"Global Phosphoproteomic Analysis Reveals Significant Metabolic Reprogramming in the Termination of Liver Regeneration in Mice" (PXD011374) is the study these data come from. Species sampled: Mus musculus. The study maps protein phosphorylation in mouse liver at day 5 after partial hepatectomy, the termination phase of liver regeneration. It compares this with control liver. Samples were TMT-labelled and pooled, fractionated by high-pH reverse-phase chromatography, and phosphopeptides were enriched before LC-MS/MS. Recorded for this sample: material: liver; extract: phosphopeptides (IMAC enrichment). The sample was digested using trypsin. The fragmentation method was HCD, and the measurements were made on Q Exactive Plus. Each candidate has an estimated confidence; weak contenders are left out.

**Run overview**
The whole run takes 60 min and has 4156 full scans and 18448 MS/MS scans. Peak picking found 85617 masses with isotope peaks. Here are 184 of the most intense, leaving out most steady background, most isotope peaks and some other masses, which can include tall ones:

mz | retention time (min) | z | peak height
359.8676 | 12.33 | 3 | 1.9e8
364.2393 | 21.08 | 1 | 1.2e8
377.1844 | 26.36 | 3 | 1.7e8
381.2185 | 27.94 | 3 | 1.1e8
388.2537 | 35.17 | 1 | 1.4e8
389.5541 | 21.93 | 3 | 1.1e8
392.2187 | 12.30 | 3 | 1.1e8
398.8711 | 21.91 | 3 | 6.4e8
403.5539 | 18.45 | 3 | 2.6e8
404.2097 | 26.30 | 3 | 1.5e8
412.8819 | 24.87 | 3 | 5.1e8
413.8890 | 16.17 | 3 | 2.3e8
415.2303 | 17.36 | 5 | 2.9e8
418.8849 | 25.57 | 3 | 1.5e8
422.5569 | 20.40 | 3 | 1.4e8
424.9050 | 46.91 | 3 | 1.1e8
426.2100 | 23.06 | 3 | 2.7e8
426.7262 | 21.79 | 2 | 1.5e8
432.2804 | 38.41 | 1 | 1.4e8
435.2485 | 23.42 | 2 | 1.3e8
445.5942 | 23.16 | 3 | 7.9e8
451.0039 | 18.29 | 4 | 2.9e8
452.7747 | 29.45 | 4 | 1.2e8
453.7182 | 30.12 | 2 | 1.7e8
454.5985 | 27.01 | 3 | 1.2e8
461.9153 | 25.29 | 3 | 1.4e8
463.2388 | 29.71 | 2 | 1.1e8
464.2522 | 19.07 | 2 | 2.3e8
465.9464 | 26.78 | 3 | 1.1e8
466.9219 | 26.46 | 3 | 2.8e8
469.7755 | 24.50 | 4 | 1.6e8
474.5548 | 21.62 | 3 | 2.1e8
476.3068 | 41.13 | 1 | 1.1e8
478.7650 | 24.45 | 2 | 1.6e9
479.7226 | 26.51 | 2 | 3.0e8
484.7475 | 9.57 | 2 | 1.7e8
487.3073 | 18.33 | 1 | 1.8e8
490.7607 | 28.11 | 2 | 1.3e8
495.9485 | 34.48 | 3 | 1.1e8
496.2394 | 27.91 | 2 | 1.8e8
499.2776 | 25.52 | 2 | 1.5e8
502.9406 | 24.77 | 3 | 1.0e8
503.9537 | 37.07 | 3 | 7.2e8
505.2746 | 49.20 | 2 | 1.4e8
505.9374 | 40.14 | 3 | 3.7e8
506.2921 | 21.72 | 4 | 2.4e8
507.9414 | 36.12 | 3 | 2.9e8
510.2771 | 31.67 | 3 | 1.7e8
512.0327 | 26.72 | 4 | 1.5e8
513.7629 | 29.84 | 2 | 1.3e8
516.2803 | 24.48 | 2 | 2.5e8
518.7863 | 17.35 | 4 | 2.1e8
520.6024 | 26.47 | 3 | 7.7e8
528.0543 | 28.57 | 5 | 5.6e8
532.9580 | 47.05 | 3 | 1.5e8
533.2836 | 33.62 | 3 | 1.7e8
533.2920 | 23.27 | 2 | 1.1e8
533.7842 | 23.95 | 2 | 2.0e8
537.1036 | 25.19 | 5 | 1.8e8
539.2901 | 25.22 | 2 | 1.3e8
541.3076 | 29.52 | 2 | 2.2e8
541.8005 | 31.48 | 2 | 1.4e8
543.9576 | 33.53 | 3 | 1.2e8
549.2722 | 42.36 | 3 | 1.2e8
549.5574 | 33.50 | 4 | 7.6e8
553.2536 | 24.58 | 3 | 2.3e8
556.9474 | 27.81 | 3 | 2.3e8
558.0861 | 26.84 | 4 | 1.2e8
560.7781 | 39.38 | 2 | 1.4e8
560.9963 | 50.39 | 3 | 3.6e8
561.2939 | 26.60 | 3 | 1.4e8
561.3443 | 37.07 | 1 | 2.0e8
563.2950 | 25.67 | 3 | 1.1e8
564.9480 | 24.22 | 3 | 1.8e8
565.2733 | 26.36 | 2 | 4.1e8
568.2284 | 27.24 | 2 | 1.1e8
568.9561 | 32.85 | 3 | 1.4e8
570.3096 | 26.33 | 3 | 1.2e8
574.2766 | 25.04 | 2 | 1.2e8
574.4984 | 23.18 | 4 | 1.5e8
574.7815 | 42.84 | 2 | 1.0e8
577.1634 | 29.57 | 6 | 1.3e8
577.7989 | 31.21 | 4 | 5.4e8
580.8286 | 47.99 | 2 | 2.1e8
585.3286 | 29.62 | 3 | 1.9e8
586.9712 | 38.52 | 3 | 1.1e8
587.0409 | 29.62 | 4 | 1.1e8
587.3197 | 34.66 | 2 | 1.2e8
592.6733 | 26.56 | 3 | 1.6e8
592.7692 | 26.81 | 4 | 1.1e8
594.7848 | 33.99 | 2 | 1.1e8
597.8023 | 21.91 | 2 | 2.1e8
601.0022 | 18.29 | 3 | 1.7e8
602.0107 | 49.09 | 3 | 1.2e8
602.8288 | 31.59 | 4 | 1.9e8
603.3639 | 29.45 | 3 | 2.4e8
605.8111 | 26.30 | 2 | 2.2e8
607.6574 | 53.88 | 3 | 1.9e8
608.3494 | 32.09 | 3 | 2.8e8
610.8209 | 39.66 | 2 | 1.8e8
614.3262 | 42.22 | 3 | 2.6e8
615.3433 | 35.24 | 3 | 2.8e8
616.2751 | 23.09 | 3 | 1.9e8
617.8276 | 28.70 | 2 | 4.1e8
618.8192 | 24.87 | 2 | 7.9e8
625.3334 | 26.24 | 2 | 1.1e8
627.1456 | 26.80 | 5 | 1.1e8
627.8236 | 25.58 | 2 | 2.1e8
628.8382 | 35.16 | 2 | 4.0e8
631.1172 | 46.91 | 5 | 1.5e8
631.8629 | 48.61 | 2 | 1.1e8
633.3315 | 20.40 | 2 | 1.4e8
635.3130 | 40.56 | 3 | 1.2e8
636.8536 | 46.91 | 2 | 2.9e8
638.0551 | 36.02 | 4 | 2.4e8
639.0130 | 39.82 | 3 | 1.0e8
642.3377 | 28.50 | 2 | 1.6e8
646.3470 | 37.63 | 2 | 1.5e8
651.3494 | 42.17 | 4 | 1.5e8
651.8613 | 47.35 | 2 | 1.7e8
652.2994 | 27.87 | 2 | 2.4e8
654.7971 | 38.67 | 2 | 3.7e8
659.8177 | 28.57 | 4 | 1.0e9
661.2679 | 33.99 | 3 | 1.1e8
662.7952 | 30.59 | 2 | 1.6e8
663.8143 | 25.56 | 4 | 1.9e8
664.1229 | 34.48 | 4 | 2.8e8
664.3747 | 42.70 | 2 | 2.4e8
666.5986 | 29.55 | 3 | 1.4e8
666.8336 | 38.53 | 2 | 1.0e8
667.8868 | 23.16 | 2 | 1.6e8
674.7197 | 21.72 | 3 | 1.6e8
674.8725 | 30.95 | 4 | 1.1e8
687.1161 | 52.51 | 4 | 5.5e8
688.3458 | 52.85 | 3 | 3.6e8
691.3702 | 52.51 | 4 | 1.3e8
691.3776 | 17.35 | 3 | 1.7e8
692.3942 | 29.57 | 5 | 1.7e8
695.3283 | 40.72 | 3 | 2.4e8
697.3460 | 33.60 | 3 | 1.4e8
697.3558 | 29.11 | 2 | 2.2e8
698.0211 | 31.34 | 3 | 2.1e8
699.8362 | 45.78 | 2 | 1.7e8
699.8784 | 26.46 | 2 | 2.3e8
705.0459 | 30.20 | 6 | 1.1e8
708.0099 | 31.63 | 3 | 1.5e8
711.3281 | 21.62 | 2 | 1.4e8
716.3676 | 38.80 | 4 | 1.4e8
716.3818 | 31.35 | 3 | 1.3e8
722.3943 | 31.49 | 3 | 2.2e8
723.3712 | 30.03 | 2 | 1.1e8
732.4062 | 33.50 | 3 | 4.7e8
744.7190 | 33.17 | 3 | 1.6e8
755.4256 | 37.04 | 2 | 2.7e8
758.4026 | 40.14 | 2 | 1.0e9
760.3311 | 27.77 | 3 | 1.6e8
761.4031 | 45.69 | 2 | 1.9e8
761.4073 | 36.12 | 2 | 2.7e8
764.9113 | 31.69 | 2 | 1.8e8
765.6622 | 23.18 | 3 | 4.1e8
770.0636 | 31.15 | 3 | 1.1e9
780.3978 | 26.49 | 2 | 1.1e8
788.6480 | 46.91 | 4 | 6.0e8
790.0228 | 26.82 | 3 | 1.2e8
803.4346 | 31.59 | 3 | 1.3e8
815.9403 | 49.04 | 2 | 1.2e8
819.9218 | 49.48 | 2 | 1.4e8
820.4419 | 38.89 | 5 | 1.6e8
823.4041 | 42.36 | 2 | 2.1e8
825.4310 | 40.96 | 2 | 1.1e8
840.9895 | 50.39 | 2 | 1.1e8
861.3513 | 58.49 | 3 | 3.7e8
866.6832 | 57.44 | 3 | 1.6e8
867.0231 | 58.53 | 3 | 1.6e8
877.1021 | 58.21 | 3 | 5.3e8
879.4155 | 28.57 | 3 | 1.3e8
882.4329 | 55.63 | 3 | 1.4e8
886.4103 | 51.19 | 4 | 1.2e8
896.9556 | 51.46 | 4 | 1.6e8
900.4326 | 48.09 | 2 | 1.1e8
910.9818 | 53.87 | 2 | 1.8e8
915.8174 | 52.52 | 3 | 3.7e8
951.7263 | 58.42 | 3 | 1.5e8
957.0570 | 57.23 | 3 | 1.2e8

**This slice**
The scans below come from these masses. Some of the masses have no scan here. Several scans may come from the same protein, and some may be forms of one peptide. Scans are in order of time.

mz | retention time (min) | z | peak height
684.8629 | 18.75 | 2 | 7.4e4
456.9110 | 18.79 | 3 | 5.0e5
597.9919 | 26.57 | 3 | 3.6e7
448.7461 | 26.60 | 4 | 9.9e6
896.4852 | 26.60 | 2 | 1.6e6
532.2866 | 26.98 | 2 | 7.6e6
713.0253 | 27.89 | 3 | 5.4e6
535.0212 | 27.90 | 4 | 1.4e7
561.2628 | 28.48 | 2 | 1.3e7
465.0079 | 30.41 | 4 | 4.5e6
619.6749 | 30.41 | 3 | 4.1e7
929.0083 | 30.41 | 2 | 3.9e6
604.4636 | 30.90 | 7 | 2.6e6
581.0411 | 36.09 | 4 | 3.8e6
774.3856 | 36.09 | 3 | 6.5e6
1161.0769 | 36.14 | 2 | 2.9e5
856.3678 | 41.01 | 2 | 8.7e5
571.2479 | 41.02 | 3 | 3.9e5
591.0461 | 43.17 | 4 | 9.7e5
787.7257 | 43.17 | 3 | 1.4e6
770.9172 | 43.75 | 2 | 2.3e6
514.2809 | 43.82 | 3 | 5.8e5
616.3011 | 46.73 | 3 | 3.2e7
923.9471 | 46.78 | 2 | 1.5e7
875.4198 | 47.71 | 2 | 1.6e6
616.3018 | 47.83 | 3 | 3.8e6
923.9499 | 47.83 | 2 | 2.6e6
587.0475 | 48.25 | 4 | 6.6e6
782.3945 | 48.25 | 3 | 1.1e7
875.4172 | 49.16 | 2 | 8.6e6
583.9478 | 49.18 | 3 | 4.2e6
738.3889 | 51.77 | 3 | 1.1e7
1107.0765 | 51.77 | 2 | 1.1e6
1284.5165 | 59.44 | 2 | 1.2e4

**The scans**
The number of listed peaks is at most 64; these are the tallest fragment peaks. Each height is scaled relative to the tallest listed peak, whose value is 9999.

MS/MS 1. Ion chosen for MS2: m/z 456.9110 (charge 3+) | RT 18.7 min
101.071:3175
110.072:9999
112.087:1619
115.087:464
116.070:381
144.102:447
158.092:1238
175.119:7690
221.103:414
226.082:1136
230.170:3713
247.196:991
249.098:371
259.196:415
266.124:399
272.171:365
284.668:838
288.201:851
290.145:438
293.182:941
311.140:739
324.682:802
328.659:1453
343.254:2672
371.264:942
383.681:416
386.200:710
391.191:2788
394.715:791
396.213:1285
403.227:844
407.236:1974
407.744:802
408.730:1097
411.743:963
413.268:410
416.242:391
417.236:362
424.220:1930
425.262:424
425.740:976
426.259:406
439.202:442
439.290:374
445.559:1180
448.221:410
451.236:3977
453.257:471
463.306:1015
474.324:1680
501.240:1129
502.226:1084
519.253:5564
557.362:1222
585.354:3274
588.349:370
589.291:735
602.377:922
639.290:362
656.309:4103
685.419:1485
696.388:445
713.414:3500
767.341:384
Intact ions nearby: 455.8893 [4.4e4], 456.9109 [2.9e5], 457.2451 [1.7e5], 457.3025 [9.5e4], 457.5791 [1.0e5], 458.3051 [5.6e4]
Identified fragments: 101.071 = immonium Q | 110.072 = immonium H | 112.087 = immonium R-NH3 | 158.092 = y1-NH3+ | 175.119 = y1+ | 230.170 = intact tag | 266.124 = internal-QH | 290.145 = y2+ | 328.659 = y5++ | 343.254 = b1+ | 383.681 = y6-H2O++ | 391.191 = y3+ | 425.740 = b5++ | 439.290 = b2-H2O+ | 451.236 = precursor-NH3+++ | 501.240 = y4-H2O+ | 502.226 = y4-NH3+ | 519.253 = y4+ | 557.362 = a3+ | 585.354 = b3+ | 589.291 = b8-NH3++ | 639.290 = y5-NH3+ | 656.309 = y5+ | 685.419 = a4+ | 696.388 = b4-NH3+ | 713.414 = b4+ | 767.341 = y6-NH3+
Best hit: (+229.16)-LNQQHQTDR
Estimated confidence: very high

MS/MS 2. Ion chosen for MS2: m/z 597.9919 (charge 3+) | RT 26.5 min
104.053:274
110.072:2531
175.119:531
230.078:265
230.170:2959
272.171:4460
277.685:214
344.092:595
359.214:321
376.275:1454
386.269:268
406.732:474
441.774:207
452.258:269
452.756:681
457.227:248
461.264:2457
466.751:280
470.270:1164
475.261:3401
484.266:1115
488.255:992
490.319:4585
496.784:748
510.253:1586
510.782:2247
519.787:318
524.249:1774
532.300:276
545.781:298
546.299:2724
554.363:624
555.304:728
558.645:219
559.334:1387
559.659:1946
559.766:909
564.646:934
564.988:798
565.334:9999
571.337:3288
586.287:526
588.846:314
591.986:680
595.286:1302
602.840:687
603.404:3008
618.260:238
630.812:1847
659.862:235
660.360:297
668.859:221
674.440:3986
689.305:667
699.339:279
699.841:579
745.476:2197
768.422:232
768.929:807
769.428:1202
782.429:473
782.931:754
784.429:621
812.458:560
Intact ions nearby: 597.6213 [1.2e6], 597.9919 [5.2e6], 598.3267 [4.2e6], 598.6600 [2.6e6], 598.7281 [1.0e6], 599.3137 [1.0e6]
Identified fragments: 110.072 = immonium H | 230.170 = intact tag | 277.685 = b3-H3PO4++ | 376.275 = y1+ | 386.269 = b1+ | 406.732 = b7-H3PO4++ | 441.774 = y6++ | 475.261 = b8-H3PO4++ | 490.319 = y2+ | 510.782 = b9-H3PO4++ | 524.249 = b8++ | 546.299 = b10-H3PO4++ | 554.363 = b3-H3PO4+ | 559.766 = b9++ | 565.334 = precursor-H3PO4+++ | 586.287 = b10-H2O++ | 591.986 = precursor-H2O+++ | 595.286 = b10++ | 602.840 = b11-H3PO4++ | 603.404 = y3+ | 659.862 = b12-H3PO4++ | 660.360 = b12-H3PO4++ isotope | 674.440 = y4+ | 699.841 = b12-H2O++ | 745.476 = y5+ | 812.458 = b7-H3PO4+
Best hit: (+229.16)-RVS(+79.97)GSGGHAAINK(+229.16)
Estimated confidence: high
Alternatives: (+229.16)-RVSGS(+79.97)GGHAAINK(+229.16), very low
Too few site-determining ions to place the modification firmly.

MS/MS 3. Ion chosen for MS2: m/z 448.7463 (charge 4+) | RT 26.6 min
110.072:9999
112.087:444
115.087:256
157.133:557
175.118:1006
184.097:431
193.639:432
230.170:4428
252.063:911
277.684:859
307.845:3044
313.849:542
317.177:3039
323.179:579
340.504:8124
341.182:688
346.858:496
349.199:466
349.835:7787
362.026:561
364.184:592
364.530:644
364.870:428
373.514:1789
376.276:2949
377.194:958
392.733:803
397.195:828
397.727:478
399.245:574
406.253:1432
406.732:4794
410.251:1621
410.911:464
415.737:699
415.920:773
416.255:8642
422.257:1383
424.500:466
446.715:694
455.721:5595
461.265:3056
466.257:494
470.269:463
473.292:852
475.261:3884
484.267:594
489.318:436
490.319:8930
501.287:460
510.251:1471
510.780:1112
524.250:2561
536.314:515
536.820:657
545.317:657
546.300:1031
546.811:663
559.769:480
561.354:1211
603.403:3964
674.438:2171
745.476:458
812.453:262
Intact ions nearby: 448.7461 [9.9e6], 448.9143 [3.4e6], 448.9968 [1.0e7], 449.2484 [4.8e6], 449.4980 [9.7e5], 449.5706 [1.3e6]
The same neutral mass as scan 2, in a different charge state and at about the same time. Recurring here: that scan's b8++, b9++, y1+, y2+, y3+, y4+ and y5+.
Identified fragments: 110.072 = immonium H | 112.087 = immonium R-NH3 | 193.639 = b1++ | 230.170 = intact tag | 277.684 = b3-H3PO4++ | 349.835 = b8+++ | 373.514 = b9+++ | 376.276 = y1+ | 397.195 = b10+++ | 406.732 = b7-H3PO4++ | 446.715 = b7-H2O++ | 455.721 = b7++ | 473.292 = y2-NH3+ | 475.261 = b8-H3PO4++ | 490.319 = y2+ | 510.780 = b9-H3PO4++ | 524.250 = b8++ | 546.300 = b10-H3PO4++ | 559.769 = b9++ | 603.403 = y3+ | 674.438 = y4+ | 745.476 = y5+ | 812.453 = b7-H3PO4+
Best hit: (+229.16)-RVS(+79.97)GSGGHAAINK(+229.16)
Estimated confidence: high
Alternatives: (+229.16)-RVSGS(+79.97)GGHAAINK(+229.16), very low
Too few site-determining ions to place the modification firmly.

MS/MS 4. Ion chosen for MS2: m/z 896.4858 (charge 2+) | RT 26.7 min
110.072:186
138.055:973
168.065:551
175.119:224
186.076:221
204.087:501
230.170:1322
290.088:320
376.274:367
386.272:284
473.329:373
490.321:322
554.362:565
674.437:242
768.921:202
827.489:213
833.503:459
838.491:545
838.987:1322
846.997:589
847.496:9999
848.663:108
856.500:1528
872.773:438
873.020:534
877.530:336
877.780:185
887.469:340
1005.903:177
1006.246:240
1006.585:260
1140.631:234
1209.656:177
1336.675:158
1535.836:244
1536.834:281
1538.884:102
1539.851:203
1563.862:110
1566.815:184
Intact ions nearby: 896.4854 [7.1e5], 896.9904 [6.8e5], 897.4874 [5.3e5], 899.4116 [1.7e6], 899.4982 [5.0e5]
Same neutral mass as scan 3, in a different charge state and at about the same time. Shared peaks include scan 3's y1+, y2+ and y4+.
Identified fragments: 110.072 = immonium H | 230.170 = intact tag | 376.274 = y1+ | 386.272 = b1+ | 490.321 = y2+ | 554.362 = b3-H3PO4+ | 674.437 = y4+ | 847.496 = precursor-H3PO4++ | 887.469 = precursor-H2O++ | 1140.631 = y10+ | 1209.656 = y11-H3PO4+
Best hit: (+229.16)-RVS(+79.97)GSGGHAAINK(+229.16)
Estimated confidence: high

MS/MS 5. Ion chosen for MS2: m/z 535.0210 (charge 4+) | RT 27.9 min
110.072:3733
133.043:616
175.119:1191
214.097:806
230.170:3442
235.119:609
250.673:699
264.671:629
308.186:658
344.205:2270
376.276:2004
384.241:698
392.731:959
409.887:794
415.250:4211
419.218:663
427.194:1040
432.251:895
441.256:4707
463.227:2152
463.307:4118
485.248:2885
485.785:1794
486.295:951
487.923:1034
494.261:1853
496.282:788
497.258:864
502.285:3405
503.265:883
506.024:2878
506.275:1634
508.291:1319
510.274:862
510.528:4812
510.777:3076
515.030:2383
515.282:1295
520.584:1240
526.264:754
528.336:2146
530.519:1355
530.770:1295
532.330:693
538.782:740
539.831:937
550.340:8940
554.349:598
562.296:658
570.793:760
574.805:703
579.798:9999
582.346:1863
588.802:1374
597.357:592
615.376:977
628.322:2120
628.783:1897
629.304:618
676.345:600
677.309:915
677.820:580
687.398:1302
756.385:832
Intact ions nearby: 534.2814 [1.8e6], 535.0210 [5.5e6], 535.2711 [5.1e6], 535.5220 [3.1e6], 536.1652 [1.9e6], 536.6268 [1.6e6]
Identified fragments: 110.072 = immonium H | 133.043 = immonium C(cam) | 230.170 = intact tag | 235.119 = internal-PH | 344.205 = y4++ | 376.276 = y1+ | 392.731 = y5++ | 415.250 = b2+ | 432.251 = y6-H2O++ | 441.256 = y6++ | 463.307 = y2+ | 510.528 = precursor-H3PO4++++ | 510.777 = precursor-H3PO4++++ isotope | 528.336 = b3+ | 530.519 = precursor-H2O++++ | 530.770 = precursor-NH3++++ | 532.330 = y3-H2O+ | 550.340 = y3+ | 579.798 = b9-H3PO4++ | 597.357 = b4-H2O+ | 615.376 = b4+ | 628.322 = b10-H3PO4++ | 628.783 = b9++ | 677.309 = b10++ | 687.398 = y4+ | 756.385 = y12-H3PO4++
Best hit: (+229.16)-NALSSC(+57.02)GRT(+79.97)PPHSSK(+229.16)
Estimated confidence: high
Alternatives: (+229.16)-NALSS(+79.97)C(+57.02)GRTPPHSSK(+229.16), very low
Too few site-determining ions to place the modification firmly.

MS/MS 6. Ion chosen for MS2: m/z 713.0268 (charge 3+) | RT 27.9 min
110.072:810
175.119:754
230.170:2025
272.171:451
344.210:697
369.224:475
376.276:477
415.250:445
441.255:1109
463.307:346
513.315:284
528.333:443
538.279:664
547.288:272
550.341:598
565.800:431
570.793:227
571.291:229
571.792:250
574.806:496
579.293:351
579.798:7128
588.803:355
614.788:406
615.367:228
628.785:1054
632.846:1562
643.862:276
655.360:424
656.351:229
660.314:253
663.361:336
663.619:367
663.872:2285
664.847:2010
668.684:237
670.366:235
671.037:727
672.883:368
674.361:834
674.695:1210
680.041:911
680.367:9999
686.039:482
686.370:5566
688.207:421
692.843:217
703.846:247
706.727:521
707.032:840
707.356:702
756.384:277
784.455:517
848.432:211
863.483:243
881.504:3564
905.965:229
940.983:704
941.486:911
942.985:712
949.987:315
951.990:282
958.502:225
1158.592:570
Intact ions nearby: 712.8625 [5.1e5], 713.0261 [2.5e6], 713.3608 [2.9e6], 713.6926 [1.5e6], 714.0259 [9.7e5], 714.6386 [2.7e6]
Same neutral mass as scan 5, in a different charge state and at about the same time. Recurring here: that scan's b2+, b3+, b4+, b9++, y1+, y2+, y3+ and y6++.
Identified fragments: 110.072 = immonium H | 230.170 = intact tag | 344.210 = b1+ | 376.276 = y1+ | 415.250 = b2+ | 441.255 = y6++ | 463.307 = y2+ | 528.333 = b3+ | 538.279 = b8++ | 550.341 = y3+ | 579.798 = b9-H3PO4++ | 615.367 = b4+ | 628.785 = b9++ | 670.366 = y4-NH3+ | 680.367 = precursor-H3PO4+++ | 707.356 = precursor-NH3+++ | 756.384 = y12-H3PO4++ | 784.455 = y5+ | 881.504 = y6+ | 1158.592 = b9-H3PO4+
Best hit: (+229.16)-NALSSC(+57.02)GRT(+79.97)PPHSSK(+229.16)
Estimated confidence: very high

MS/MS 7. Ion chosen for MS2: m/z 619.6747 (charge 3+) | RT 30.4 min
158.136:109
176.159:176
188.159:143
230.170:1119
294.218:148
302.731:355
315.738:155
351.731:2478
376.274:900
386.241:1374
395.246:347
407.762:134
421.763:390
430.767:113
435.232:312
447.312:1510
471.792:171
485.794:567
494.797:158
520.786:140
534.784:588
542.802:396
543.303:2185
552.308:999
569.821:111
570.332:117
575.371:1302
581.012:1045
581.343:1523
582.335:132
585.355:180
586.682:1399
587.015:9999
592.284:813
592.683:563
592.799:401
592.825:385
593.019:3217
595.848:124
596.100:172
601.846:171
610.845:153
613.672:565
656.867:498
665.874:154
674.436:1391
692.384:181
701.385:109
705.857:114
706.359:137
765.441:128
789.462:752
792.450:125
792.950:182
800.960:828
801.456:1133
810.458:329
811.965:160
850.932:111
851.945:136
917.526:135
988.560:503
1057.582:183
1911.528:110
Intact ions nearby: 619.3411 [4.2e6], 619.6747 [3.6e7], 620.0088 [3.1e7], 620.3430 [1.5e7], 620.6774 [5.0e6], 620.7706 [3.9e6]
Identified fragments: 230.170 = intact tag | 294.218 = b1++ | 351.731 = b2++ | 376.274 = y1+ | 386.241 = b3-H3PO4++ | 421.763 = b4-H3PO4++ | 435.232 = b3++ | 447.312 = y2+ | 485.794 = b5-H3PO4++ | 534.784 = b5++ | 543.303 = b6-H3PO4++ | 575.371 = y3+ | 587.015 = precursor-H3PO4+++ | 592.284 = b6++ | 613.672 = precursor-H2O+++ | 656.867 = b8-H3PO4++ | 674.436 = y4+ | 692.384 = b9-H3PO4++ | 705.857 = b8++ | 706.359 = b8++ isotope | 789.462 = y5+ | 917.526 = y6+ | 988.560 = y7+ | 1057.582 = y8-H3PO4+
Best hit: (+229.16)-K(+229.16)DS(+79.97)AQDVQAK(+229.16)
Estimated confidence: very high

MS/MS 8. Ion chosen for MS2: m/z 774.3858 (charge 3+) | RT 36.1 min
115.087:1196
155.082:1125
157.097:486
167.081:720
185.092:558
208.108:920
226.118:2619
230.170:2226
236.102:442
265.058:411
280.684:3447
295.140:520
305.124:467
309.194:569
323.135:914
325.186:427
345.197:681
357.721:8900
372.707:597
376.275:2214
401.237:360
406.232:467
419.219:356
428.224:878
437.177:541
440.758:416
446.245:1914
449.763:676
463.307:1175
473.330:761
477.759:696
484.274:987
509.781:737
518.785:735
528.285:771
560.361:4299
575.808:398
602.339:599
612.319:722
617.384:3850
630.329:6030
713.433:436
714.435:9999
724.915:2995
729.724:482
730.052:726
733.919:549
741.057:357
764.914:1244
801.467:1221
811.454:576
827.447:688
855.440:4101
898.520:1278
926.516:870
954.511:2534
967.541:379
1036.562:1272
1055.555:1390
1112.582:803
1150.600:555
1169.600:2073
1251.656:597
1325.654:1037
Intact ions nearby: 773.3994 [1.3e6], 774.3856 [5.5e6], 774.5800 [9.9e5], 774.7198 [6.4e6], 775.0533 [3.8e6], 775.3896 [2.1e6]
Identified fragments: 155.082 = internal-PG | 157.097 = internal-PS-CO | 167.081 = internal-PS-H2O | 185.092 = internal-PS | 226.118 = internal-PQ | 230.170 = intact tag | 265.058 = internal-S(+79.97)P | 280.684 = y3++ | 309.194 = y4++ | 325.186 = internal-PQV | 345.197 = b1+ | 357.721 = y5++ | 376.275 = y1+ | 401.237 = y6++ | 440.758 = y7-H2O++ | 446.245 = b2+ | 449.763 = y7++ | 463.307 = y2+ | 484.274 = y8-H3PO4++ | 560.361 = y3+ | 602.339 = a4+ | 612.319 = b4-H2O+ | 617.384 = y4+ | 630.329 = b4+ | 714.435 = y5+ | 801.467 = y6+ | 827.447 = a6+ | 855.440 = b6+ | 898.520 = y7+ | 926.516 = a7+ | 954.511 = b7+ | 967.541 = y8-H3PO4+ | 1055.555 = b8+ | 1112.582 = b9+ | 1169.600 = b10+ | 1325.654 = b12-H3PO4+
Best hit: (+229.16)-DTPSPQVTGGSS(+79.97)PSPGPSK(+229.16)
Estimated confidence: high

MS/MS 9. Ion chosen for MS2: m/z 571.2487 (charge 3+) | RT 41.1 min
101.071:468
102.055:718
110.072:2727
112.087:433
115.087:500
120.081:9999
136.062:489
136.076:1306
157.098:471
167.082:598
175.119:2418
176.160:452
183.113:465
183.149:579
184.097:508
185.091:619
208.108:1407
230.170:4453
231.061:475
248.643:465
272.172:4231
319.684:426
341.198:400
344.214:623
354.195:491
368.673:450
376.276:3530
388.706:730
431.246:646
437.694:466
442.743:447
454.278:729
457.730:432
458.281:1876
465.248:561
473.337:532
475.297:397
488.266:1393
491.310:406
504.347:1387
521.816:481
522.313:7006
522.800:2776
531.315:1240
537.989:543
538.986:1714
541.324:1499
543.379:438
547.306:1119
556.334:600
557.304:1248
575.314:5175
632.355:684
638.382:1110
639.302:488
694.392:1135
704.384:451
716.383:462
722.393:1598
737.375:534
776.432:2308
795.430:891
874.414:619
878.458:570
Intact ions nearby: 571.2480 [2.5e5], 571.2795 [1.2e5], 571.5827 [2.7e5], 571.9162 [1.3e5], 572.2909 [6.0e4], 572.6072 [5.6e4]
Identified fragments: 112.087 = immonium R-NH3 | 120.081 = immonium F | 175.119 = y1+ | 230.170 = intact tag | 272.172 = y2+ | 319.684 = y6-H3PO4++ | 344.214 = b1+ | 368.673 = y6++ | 431.246 = b2+ | 454.278 = y4-H3PO4+ | 488.266 = b3+
Best hit: (+229.16)-NSGSFSS(+79.97)PSIS(+79.97)PR
Estimated confidence: low
Alternatives: (+229.16)-NSGS(+79.97)FSSPSIS(+79.97)PR, very low; (+229.16)-NSGSFS(+79.97)SPSIS(+79.97)PR, very low
Too few site-determining ions to place the modification firmly.

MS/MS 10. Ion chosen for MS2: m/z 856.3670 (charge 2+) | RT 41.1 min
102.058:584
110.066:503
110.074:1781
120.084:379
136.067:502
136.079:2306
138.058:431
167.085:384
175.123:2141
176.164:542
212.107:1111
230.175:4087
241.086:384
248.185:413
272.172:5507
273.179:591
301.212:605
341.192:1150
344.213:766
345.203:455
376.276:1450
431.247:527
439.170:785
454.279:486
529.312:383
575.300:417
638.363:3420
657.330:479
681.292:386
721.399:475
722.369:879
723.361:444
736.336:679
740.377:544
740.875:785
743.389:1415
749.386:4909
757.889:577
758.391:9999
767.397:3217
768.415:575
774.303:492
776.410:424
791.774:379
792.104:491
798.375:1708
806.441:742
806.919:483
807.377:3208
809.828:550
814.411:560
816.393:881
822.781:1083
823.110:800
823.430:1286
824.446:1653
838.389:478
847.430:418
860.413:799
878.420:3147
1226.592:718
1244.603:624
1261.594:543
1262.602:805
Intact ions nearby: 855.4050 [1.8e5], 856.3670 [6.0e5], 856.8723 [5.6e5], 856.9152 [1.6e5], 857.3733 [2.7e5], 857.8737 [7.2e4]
Identified fragments: 272.172 = y2+ | 341.192 = y3-H3PO4+ | 344.213 = b1+ | 431.247 = b2+ | 439.170 = y3+ | 454.279 = y4-H3PO4+ | 575.300 = b4+ | 638.363 = y6-H3PO4+ | 722.369 = b5+ | 736.336 = y6+ | 807.377 = precursor-H3PO4++ | 878.420 = b7-H3PO4+
Best hit: (+229.16)-NSGSFSS(+79.97)PSIS(+79.97)PR
Estimated confidence: high
Alternatives: (+229.16)-NSGSFS(+79.97)SPSIS(+79.97)PR, very low
Too few site-determining ions to place the modification firmly.

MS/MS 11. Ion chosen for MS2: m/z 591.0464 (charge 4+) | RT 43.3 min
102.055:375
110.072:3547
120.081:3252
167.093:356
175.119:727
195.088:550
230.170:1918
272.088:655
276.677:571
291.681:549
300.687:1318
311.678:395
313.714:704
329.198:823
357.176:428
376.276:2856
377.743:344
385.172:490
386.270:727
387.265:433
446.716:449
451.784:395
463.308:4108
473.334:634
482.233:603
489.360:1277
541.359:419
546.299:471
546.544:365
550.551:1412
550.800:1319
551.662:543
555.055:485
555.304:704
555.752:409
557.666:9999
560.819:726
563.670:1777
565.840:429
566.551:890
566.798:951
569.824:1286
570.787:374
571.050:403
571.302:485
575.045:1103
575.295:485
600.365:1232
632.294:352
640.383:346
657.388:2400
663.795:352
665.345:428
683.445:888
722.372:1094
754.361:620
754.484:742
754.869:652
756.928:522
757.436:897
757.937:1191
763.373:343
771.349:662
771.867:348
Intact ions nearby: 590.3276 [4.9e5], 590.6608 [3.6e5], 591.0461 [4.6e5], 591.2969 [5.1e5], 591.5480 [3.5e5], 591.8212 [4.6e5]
Identified fragments: 110.072 = immonium H | 120.081 = immonium F | 230.170 = intact tag | 276.677 = b3-H3PO4++ | 291.681 = y3-H2O++ | 300.687 = y3++ | 329.198 = y4++ | 376.276 = y1+ | 386.270 = b1+ | 446.716 = b5++ | 463.308 = y2+ | 482.233 = b6++ | 555.752 = b7++ | 566.551 = precursor-H3PO4++++ | 566.798 = precursor-H3PO4++++ isotope | 575.045 = precursor-CH4SO++++ | 575.295 = precursor-CH4SO++++ isotope | 600.365 = y3+ | 657.388 = y4+ | 663.795 = b9-H2O++
Best hit: (+229.16)-RPS(+79.97)QNAM(+15.99)SFFNVGHSK(+229.16)
Estimated confidence: very high

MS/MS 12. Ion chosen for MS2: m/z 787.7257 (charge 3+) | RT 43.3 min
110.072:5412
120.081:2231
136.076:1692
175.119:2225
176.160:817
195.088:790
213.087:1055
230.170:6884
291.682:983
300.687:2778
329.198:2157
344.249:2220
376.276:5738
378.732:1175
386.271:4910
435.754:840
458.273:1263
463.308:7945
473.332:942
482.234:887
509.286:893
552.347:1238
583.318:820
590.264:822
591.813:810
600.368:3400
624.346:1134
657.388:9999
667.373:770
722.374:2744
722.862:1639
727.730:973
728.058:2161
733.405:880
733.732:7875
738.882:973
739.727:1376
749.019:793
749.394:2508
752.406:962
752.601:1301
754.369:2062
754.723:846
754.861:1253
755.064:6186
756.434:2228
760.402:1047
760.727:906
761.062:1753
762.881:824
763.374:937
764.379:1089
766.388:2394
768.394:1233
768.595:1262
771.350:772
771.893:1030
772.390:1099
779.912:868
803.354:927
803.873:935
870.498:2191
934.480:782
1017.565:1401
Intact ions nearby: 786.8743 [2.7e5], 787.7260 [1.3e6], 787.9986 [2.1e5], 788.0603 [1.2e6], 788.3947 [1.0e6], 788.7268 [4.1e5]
Same neutral mass as scan 11, at another charge and at about the same time. The peaks in common include scan 11's b1+, b6++, y1+, y2+, y3+, y3++, y4+ and y4++.
Identified fragments: 110.072 = immonium H | 120.081 = immonium F | 195.088 = internal-GH | 230.170 = intact tag | 291.682 = y3-H2O++ | 300.687 = y3++ | 329.198 = y4++ | 376.276 = y1+ | 378.732 = y5++ | 386.271 = b1+ | 435.754 = y6++ | 463.308 = y2+ | 482.234 = b6++ | 509.286 = y7++ | 552.347 = b3-H3PO4+ | 590.264 = b8-H2O++ | 600.368 = y3+ | 657.388 = y4+ | 754.369 = b11-H3PO4++ | 755.064 = precursor-H3PO4+++ | 766.388 = precursor-CH4SO+++ | 803.354 = b11++ | 870.498 = y6+ | 1017.565 = y7+
Best hit: (+229.16)-RPS(+79.97)QNAM(+15.99)SFFNVGHSK(+229.16)
Estimated confidence: high

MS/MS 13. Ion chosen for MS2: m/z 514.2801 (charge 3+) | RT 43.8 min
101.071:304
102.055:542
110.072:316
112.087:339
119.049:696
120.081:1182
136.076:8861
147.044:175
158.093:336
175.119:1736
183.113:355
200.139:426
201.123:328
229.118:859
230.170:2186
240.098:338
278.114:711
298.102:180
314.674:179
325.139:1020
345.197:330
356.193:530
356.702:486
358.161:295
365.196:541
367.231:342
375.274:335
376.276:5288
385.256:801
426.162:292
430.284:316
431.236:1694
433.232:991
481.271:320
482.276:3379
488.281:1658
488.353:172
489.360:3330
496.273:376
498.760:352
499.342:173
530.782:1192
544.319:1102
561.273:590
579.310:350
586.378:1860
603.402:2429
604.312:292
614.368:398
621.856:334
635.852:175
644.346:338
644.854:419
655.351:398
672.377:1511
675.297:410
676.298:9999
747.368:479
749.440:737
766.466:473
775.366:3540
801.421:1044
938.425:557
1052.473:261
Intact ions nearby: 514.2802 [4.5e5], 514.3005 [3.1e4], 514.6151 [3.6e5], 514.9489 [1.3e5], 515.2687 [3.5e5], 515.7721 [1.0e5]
Identified fragments: 102.055 = immonium E | 136.076 = immonium Y | 230.170 = intact tag | 278.114 = internal-YN | 345.197 = b1+ | 376.276 = y1+ | 482.276 = y6-NH3++ | 489.360 = y2+ | 561.273 = b3+ | 586.378 = y3-NH3+ | 603.402 = y3+ | 676.298 = b4+ | 747.368 = a5+ | 749.440 = y4-NH3+ | 766.466 = y4+ | 775.366 = b5+ | 938.425 = b6+ | 1052.473 = b7+
Best hit: (+229.16)-DSEDVYNLK(+229.16)
Estimated confidence: very high

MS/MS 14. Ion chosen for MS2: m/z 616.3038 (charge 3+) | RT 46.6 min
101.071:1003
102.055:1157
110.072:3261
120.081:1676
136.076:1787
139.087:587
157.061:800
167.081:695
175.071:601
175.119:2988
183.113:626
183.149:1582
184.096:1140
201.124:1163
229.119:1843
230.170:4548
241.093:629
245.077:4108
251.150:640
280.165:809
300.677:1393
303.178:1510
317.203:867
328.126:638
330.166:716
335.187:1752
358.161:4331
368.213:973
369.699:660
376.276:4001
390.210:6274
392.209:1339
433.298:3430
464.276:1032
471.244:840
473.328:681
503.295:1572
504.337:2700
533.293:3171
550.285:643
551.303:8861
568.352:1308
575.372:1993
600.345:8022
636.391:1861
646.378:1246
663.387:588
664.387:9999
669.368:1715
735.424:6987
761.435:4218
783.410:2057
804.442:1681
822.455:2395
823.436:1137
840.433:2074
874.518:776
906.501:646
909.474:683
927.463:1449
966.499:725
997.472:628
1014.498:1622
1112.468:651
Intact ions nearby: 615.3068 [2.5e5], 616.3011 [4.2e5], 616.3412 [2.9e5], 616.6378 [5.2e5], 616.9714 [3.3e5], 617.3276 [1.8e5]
Identified fragments: 101.071 = immonium Q | 120.081 = immonium F | 157.061 = internal-SS-H2O | 175.071 = internal-SS | 175.119 = y1+ | 183.113 = internal-SL-H2O | 201.124 = internal-SL | 230.170 = intact tag | 300.677 = y5++ | 303.178 = y2+ | 317.203 = b1+ | 335.187 = y6-H3PO4++ | 390.210 = y3+ | 392.209 = y7-H3PO4++ | 464.276 = b2+ | 503.295 = y4+ | 533.293 = b3-H2O+ | 551.303 = b3+ | 600.345 = y5+ | 636.391 = a4+ | 646.378 = b4-H2O+ | 664.387 = b4+ | 669.368 = y6-H3PO4+ | 735.424 = b5+ | 783.410 = y7-H3PO4+ | 804.442 = b6-H2O+ | 822.455 = b6+ | 840.433 = y8-H3PO4+ | 927.463 = y9-H3PO4+ | 966.499 = b8+ | 1014.498 = y10-H3PO4+ | 1112.468 = y10+
Best hit: (+229.16)-SFSLASSGNS(+79.97)PISQR
Estimated confidence: very high

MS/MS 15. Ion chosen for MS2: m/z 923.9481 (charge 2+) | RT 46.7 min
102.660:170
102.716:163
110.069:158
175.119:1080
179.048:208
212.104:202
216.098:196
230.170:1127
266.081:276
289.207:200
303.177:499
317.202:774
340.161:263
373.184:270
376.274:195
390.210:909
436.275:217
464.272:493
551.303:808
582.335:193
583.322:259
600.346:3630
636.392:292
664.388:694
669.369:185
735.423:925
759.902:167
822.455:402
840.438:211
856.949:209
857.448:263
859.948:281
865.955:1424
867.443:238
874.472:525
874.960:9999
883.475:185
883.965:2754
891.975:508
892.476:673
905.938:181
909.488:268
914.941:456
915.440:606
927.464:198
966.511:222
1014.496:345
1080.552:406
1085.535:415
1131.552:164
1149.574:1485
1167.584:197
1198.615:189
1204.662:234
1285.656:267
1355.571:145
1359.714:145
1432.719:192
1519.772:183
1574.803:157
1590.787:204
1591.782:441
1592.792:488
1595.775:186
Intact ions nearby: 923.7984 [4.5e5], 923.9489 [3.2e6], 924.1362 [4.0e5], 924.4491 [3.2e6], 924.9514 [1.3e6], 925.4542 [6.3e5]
Same neutral mass as scan 14, at another charge and at about the same time. Recurring here: scan 14's b4+, b5+, b6+, b8+, y1+, y2+, y3+ and y5+.
Identified fragments: 175.119 = y1+ | 216.098 = internal-SQ | 230.170 = intact tag | 289.207 = a1+ | 303.177 = y2+ | 317.202 = b1+ | 373.184 = y3-NH3+ | 390.210 = y3+ | 436.275 = a2+ | 464.272 = b2+ | 551.303 = b3+ | 582.335 = y5-H2O+ | 583.322 = y5-NH3+ | 600.346 = y5+ | 636.392 = a4+ | 664.388 = b4+ | 669.369 = y6-H3PO4+ | 735.423 = b5+ | 822.455 = b6+ | 840.438 = y8-H3PO4+ | 874.960 = precursor-H3PO4++ | 909.488 = b7+ | 914.941 = precursor-H2O++ | 915.440 = precursor-NH3++ | 927.464 = y9-H3PO4+ | 966.511 = b8+ | 1014.496 = y10-H3PO4+ | 1080.552 = b9+ | 1085.535 = y11-H3PO4+ | 1149.574 = b10-H3PO4+ | 1198.615 = y12-H3PO4+ | 1285.656 = y13-H3PO4+ | 1359.714 = b12-H3PO4+ | 1432.719 = y14-H3PO4+ | 1574.803 = b14-H3PO4+
Best hit: (+229.16)-SFSLASSGNS(+79.97)PISQR
Estimated confidence: very high

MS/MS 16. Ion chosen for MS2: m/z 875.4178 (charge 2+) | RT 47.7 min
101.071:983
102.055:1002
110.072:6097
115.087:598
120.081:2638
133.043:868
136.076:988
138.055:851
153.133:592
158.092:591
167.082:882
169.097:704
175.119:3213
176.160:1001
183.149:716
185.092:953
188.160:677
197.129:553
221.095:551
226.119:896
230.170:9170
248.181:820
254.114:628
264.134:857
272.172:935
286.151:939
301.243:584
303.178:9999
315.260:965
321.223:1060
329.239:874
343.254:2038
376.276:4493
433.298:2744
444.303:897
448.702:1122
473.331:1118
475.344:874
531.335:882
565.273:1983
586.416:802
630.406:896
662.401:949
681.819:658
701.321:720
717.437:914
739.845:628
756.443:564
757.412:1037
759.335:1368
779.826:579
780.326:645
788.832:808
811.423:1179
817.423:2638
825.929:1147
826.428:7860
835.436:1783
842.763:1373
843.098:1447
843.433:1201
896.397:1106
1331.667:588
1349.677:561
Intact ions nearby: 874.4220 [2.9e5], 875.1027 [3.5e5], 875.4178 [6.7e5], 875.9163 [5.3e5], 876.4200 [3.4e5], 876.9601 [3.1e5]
Identified fragments: 101.071 = immonium Q | 120.081 = immonium F | 158.092 = y1-NH3+ | 175.119 = y1+ | 230.170 = intact tag | 286.151 = y2-NH3+ | 303.178 = y2+ | 315.260 = a1+ | 343.254 = b1+ | 444.303 = b2+ | 531.335 = b3+ | 565.273 = y4+ | 630.406 = b4+ | 717.437 = b5+ | 826.428 = precursor-H3PO4++ | 1349.677 = b11-H3PO4+
Best hit: (+229.16)-LTSVSS(+79.97)SVDFDQR
Estimated confidence: low
Alternatives: (+229.16)-LTSVSSS(+79.97)VDFDQR, very low; (+229.16)-LTSVS(+79.97)SSVDFDQR, very low
Too few site-determining ions to place the modification firmly.

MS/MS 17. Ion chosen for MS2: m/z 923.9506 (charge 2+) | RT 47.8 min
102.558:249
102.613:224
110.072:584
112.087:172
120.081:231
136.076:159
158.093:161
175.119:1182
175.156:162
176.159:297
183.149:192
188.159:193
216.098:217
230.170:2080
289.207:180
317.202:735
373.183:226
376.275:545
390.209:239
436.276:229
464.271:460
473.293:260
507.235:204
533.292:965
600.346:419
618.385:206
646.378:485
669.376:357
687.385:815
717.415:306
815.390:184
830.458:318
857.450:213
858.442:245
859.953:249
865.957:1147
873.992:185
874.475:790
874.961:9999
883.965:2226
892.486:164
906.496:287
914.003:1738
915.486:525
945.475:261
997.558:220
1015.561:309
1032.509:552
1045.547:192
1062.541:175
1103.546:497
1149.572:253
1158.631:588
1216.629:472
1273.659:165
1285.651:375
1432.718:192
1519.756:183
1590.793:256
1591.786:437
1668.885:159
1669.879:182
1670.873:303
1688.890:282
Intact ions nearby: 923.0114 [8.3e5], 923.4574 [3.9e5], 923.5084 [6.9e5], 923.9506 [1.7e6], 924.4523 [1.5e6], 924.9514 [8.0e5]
The same neutral mass as scan 14, in a different charge state. A modification may sit on another residue here, which would move the fragments between the two sites. Shared peaks include scan 14's b1+, b2+, y1+, y3+ and y5+.
Identified fragments: 112.087 = immonium R-NH3 | 120.081 = immonium F | 158.093 = y1-NH3+ | 175.119 = y1+ | 216.098 = internal-SQ | 230.170 = intact tag | 289.207 = a1+ | 317.202 = b1+ | 373.183 = y3-NH3+ | 390.209 = y3+ | 436.276 = a2+ | 464.271 = b2+ | 533.292 = b3-H3PO4+ | 600.346 = y5+ | 646.378 = b4-H3PO4+ | 687.385 = y6+ | 717.415 = b5-H3PO4+ | 815.390 = b5+ | 858.442 = y8+ | 874.961 = precursor-H3PO4++ | 945.475 = y9+ | 1032.509 = y10+ | 1062.541 = b9-H3PO4+ | 1103.546 = y11+ | 1149.572 = b10-H3PO4+ | 1216.629 = y12+ | 1285.651 = y13-H3PO4+ | 1432.718 = y14-H3PO4+
Best hit: (+229.16)-SFS(+79.97)LASSGNSPISQR
Estimated confidence: very high

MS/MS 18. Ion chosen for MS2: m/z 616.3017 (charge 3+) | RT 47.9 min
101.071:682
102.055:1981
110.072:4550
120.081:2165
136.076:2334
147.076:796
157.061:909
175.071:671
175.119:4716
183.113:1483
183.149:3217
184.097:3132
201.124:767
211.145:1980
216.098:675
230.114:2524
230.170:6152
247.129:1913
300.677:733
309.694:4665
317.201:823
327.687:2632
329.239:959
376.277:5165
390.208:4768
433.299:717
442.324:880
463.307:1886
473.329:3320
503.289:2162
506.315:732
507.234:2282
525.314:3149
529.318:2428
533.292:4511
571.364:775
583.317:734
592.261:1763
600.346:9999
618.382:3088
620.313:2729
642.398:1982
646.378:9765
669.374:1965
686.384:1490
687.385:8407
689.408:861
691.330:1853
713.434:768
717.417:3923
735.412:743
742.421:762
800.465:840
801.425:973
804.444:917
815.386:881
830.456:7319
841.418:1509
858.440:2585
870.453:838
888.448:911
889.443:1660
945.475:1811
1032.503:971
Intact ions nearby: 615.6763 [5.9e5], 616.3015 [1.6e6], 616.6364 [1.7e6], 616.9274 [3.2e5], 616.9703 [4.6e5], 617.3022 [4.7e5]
The same neutral mass as scan 15, at another charge. A modification may sit on another residue here, which would move the fragments between the two sites. The peaks in common include scan 15's b1+, y1+, y3+ and y5+.
Identified fragments: 101.071 = immonium Q | 120.081 = immonium F | 147.076 = internal-SS-CO | 157.061 = internal-SS-H2O | 175.071 = internal-SS | 175.119 = y1+ | 183.113 = internal-IS-H2O | 183.149 = internal-PI-CO | 201.124 = internal-IS | 211.145 = internal-PI | 216.098 = internal-SQ | 230.170 = intact tag | 300.677 = y5++ | 317.201 = b1+ | 390.208 = y3+ | 503.289 = y4+ | 533.292 = b3-H3PO4+ | 583.317 = y5-NH3+ | 600.346 = y5+ | 646.378 = b4-H3PO4+ | 669.374 = y6-H2O+ | 687.385 = y6+ | 717.417 = b5-H3PO4+ | 801.425 = y7+ | 804.444 = b6-H3PO4+ | 815.386 = b5+ | 841.418 = y8-NH3+ | 858.440 = y8+ | 945.475 = y9+ | 1032.503 = y10+
Best hit: (+229.16)-SFS(+79.97)LASSGNSPISQR
Estimated confidence: very high

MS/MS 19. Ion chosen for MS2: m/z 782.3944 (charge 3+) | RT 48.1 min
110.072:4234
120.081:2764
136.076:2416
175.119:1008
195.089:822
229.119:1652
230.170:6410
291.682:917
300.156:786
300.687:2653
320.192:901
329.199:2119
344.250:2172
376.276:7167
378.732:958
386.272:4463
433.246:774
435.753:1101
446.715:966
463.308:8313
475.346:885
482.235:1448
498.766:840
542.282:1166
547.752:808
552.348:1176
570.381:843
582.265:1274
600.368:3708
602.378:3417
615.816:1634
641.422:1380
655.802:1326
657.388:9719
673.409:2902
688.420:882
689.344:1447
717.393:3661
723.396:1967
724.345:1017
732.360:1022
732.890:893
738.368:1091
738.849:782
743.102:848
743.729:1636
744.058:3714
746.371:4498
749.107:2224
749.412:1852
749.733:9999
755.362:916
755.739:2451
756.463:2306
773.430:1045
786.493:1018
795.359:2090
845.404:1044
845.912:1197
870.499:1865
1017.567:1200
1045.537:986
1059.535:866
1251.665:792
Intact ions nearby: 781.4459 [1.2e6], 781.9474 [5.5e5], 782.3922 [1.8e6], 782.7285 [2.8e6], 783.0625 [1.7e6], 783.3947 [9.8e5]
Compared with scan 12, this peptide measures about 15.99 Da lighter. Recurring here: scan 12's y3+, y3++, y4+, y4++, y5++, y6+, y6++ and y7+. Shifted by that mass, divided by the ion's charge: that scan's b11++ to 795.359.
Identified fragments: 110.072 = immonium H | 120.081 = immonium F | 195.089 = internal-GH | 230.170 = intact tag | 291.682 = y3-H2O++ | 300.687 = y3++ | 320.192 = y4-H2O++ | 329.199 = y4++ | 376.276 = y1+ | 378.732 = y5++ | 386.272 = b1+ | 433.246 = b6-H3PO4++ | 435.753 = y6++ | 446.715 = b5++ | 463.308 = y2+ | 482.235 = b6++ | 498.766 = b7-H3PO4++ | 542.282 = b8-H3PO4++ | 547.752 = b7++ | 552.348 = b3-H3PO4+ | 582.265 = b8-H2O++ | 600.368 = y3+ | 615.816 = b9-H3PO4++ | 655.802 = b9-H2O++ | 657.388 = y4+ | 689.344 = b10-H3PO4++ | 746.371 = b11-H3PO4++ | 749.733 = precursor-H3PO4+++ | 756.463 = y5+ | 795.359 = b11++ | 870.499 = y6+ | 1017.567 = y7+ | 1251.665 = y9+
Best hit: (+229.16)-RPS(+79.97)QNAMSFFNVGHSK(+229.16)
Estimated confidence: very high

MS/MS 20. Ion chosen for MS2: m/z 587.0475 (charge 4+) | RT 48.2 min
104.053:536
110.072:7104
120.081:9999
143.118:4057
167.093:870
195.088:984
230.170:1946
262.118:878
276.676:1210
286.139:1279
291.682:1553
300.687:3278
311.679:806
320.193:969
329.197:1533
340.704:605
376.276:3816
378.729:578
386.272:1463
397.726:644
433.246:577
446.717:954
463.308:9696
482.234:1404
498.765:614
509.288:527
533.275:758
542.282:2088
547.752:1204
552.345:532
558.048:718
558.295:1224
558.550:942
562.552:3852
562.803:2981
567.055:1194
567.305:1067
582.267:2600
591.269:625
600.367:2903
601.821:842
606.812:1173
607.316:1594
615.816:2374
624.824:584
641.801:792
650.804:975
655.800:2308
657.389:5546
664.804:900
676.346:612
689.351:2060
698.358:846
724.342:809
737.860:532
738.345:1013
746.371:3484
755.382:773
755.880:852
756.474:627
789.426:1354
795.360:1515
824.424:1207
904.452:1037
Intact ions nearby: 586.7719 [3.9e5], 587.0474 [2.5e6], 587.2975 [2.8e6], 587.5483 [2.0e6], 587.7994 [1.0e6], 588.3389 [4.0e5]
The same neutral mass as scan 19, at another charge and at about the same time. Recurring here: scan 19's b11++, y1+, y2+, y3+, y3++, y4+, y4++ and y5++.
Identified fragments: 104.053 = immonium M | 110.072 = immonium H | 120.081 = immonium F | 167.093 = internal-GH-CO | 195.088 = internal-GH | 230.170 = intact tag | 262.118 = internal-FN | 276.676 = b3-H3PO4++ | 291.682 = y3-H2O++ | 300.687 = y3++ | 320.193 = y4-H2O++ | 329.197 = y4++ | 340.704 = b4-H3PO4++ | 376.276 = y1+ | 378.729 = y5++ | 386.272 = b1+ | 397.726 = b5-H3PO4++ | 433.246 = b6-H3PO4++ | 446.717 = b5++ | 463.308 = y2+ | 482.234 = b6++ | 498.765 = b7-H3PO4++ | 509.288 = y7++ | 542.282 = b8-H3PO4++ | 547.752 = b7++ | 552.345 = b3-H3PO4+ | 562.552 = precursor-H3PO4++++ | 562.803 = precursor-H3PO4++++ isotope | 582.267 = b8-H2O++ | 591.269 = b8++ | 600.367 = y3+ | 615.816 = b9-H3PO4++ | 655.800 = b9-H2O++ | 657.389 = y4+ | 664.804 = b9++ | 689.351 = b10-H3PO4++ | 738.345 = b10++ | 746.371 = b11-H3PO4++ | 795.360 = b11++ | 824.424 = b13-H3PO4++
Best hit: (+229.16)-RPS(+79.97)QNAMSFFNVGHSK(+229.16)
Estimated confidence: very high

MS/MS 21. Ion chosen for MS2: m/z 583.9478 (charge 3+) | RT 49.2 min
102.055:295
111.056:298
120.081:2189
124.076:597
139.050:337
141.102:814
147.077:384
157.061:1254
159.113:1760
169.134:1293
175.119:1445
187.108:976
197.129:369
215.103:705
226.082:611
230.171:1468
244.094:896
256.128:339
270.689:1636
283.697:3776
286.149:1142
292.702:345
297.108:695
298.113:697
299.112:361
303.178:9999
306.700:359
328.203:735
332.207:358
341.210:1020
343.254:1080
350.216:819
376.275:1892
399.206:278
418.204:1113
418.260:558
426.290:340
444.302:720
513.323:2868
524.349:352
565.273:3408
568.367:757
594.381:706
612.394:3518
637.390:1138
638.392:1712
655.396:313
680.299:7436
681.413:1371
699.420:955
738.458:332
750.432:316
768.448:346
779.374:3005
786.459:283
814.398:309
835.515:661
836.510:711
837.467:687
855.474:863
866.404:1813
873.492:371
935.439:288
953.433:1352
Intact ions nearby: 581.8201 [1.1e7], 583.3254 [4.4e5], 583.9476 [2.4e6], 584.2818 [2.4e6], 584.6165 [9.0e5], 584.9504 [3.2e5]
Identified fragments: 120.081 = immonium F | 159.113 = internal-VS-CO | 175.119 = y1+ | 187.108 = internal-VS | 215.103 = internal-VD | 230.171 = intact tag | 244.094 = internal-DQ | 286.149 = y2-NH3+ | 303.178 = y2+ | 343.254 = b1+ | 418.204 = y3+ | 426.290 = b2-H2O+ | 444.302 = b2+ | 513.323 = b3-H3PO4+ | 565.273 = y4+ | 612.394 = b4-H3PO4+ | 680.299 = y5+ | 699.420 = b5-H3PO4+ | 779.374 = y6+ | 786.459 = b6-H3PO4+ | 866.404 = y7+ | 873.492 = b7-H3PO4+ | 953.433 = y8+
Best hit: (+229.16)-LTS(+79.97)VSSSVDFDQR
Estimated confidence: very high

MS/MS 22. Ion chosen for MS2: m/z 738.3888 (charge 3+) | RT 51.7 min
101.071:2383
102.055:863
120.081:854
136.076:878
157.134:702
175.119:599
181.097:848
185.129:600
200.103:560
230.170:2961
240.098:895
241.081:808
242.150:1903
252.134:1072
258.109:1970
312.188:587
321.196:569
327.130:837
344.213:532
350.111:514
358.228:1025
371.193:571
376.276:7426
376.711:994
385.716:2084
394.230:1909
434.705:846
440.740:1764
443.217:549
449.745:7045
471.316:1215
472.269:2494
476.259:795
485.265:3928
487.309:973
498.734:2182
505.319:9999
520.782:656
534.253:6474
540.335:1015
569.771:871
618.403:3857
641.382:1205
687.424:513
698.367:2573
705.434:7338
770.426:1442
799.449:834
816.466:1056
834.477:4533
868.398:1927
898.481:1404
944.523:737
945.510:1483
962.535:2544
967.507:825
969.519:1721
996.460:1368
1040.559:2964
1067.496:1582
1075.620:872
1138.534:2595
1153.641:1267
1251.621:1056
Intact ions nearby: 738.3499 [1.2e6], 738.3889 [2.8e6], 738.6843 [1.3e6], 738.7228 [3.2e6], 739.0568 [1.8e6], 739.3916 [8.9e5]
Identified fragments: 101.071 = immonium Q | 102.055 = immonium E | 157.134 = internal-AL-CO | 185.129 = internal-AL | 200.103 = internal-QA | 230.170 = intact tag | 240.098 = internal-EQ-H2O | 242.150 = internal-LQ | 258.109 = internal-EQ | 344.213 = y4-H2O++ | 358.228 = b1+ | 371.193 = internal-LQE | 376.276 = y1+ | 471.316 = b2+ | 487.309 = y2-H2O+ | 505.319 = y2+ | 540.335 = b3-H3PO4+ | 618.403 = y3+ | 641.382 = b4-H3PO4+ | 687.424 = y4-H2O+ | 705.434 = y4+ | 770.426 = b5-H3PO4+ | 816.466 = y5-H2O+ | 834.477 = y5+ | 868.398 = b5+ | 898.481 = b6-H3PO4+ | 944.523 = y6-H2O+ | 945.510 = y6-NH3+ | 962.535 = y6+ | 969.519 = b7-H3PO4+ | 996.460 = b6+ | 1040.559 = b8-H3PO4+ | 1067.496 = b7+ | 1075.620 = y7+ | 1138.534 = b8+ | 1153.641 = b9-H3PO4+ | 1251.621 = b9+
Best hit: (+229.16)-QLS(+79.97)TEQAALQESLEK(+229.16)
Estimated confidence: high
Alternatives: (+229.16)-QLST(+79.97)EQAALQESLEK(+229.16), very low
Too few site-determining ions to place the modification firmly.

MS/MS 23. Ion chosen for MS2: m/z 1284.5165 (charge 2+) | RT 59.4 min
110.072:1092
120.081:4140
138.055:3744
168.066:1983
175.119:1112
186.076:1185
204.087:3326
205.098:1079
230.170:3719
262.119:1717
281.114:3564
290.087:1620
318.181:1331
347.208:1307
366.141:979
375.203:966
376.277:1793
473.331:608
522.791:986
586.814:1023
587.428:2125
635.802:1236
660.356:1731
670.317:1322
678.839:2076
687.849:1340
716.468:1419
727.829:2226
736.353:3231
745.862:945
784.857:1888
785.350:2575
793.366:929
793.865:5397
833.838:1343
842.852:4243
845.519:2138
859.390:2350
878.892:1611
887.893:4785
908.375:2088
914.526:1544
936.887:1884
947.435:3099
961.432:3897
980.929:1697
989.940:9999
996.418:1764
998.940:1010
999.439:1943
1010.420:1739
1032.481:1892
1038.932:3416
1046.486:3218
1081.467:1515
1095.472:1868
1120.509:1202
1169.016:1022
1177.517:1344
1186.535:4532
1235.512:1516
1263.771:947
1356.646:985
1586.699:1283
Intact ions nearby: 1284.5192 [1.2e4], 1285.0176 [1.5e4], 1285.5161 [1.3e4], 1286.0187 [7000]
Identified fragments: none
Best hit: no reliable match

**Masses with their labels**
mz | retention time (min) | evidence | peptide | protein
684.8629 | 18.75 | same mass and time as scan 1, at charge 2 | (+229.16)-LNQQHQTDR | Mtus1
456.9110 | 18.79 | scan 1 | (+229.16)-LNQQHQTDR | Mtus1
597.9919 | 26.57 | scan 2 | (+229.16)-RVS(+79.97)GSGGHAAINK(+229.16) (site uncertain) | Mtus1
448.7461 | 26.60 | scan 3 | (+229.16)-RVS(+79.97)GSGGHAAINK(+229.16) (site uncertain) | Mtus1
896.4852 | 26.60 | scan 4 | (+229.16)-RVS(+79.97)GSGGHAAINK(+229.16) | Mtus1
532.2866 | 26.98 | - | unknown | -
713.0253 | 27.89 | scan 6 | (+229.16)-NALSSC(+57.02)GRT(+79.97)PPHSSK(+229.16) | Mtus1
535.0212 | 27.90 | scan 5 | (+229.16)-NALSSC(+57.02)GRT(+79.97)PPHSSK(+229.16) (site uncertain) | Mtus1
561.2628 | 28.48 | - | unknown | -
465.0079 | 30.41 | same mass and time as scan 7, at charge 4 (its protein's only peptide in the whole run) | (+229.16)-K(+229.16)DS(+79.97)AQDVQAK(+229.16) | Flii (rests on one peptide)
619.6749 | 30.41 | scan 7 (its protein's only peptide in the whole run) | (+229.16)-K(+229.16)DS(+79.97)AQDVQAK(+229.16) | Flii (rests on one peptide)
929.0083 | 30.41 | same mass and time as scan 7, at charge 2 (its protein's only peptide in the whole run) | (+229.16)-K(+229.16)DS(+79.97)AQDVQAK(+229.16) | Flii (rests on one peptide)
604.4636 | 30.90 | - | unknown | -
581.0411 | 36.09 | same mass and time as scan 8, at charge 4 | (+229.16)-DTPSPQVTGGSS(+79.97)PSPGPSK(+229.16) | Mtus1
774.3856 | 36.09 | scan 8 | (+229.16)-DTPSPQVTGGSS(+79.97)PSPGPSK(+229.16) | Mtus1
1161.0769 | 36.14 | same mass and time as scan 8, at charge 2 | (+229.16)-DTPSPQVTGGSS(+79.97)PSPGPSK(+229.16) | Mtus1
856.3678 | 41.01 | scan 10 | (+229.16)-NSGSFSS(+79.97)PSIS(+79.97)PR (site uncertain) | Mtus1
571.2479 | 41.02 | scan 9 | (+229.16)-NSGSFSS(+79.97)PSIS(+79.97)PR (site uncertain) | Mtus1
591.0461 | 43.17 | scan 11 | (+229.16)-RPS(+79.97)QNAM(+15.99)SFFNVGHSK(+229.16) | Osbpl11
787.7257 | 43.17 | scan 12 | (+229.16)-RPS(+79.97)QNAM(+15.99)SFFNVGHSK(+229.16) | Osbpl11
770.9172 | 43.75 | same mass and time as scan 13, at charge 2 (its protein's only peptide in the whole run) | (+229.16)-DSEDVYNLK(+229.16) | Cmbl (rests on one peptide)
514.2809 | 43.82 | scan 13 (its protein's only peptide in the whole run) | (+229.16)-DSEDVYNLK(+229.16) | Cmbl (rests on one peptide)
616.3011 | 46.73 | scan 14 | (+229.16)-SFSLASSGNS(+79.97)PISQR | Osbpl11
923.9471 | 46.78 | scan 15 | (+229.16)-SFSLASSGNS(+79.97)PISQR | Osbpl11
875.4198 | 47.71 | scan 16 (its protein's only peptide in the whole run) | (+229.16)-LTSVSS(+79.97)SVDFDQR (site uncertain) | Tmem63b (rests on one peptide)
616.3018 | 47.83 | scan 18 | (+229.16)-SFS(+79.97)LASSGNSPISQR | Osbpl11
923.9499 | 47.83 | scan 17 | (+229.16)-SFS(+79.97)LASSGNSPISQR | Osbpl11
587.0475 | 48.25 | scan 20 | (+229.16)-RPS(+79.97)QNAMSFFNVGHSK(+229.16) | Osbpl11
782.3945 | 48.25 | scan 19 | (+229.16)-RPS(+79.97)QNAMSFFNVGHSK(+229.16) | Osbpl11
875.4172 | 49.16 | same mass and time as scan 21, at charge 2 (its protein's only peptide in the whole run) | (+229.16)-LTS(+79.97)VSSSVDFDQR | Tmem63b (rests on one peptide)
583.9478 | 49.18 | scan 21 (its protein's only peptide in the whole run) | (+229.16)-LTS(+79.97)VSSSVDFDQR | Tmem63b (rests on one peptide)
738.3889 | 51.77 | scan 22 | (+229.16)-QLS(+79.97)TEQAALQESLEK(+229.16) (site uncertain) | Mtus1
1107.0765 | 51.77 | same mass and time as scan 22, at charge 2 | (+229.16)-QLS(+79.97)TEQAALQESLEK(+229.16) (site uncertain) | Mtus1
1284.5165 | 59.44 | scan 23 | unknown | -

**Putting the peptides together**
- Scans 1, 2, 3, 4, 5, 6, 8, 9, 10 and 22: 6 peptides of Microtubule-associated tumor suppressor 1 homolog (Mtus1, Q5HZI1). These scans cover residues 197-211, 522-540, 749-761, 932-940, 1141-1155 and 1198-1210 of its 1210 residues.
- Scans 11, 12, 14, 15, 17, 18, 19 and 20: 2 peptides of Oxysterol-binding protein-related protein 11 (Osbpl11, Q8CI95). These scans cover residues 177-207 of its 751 residues.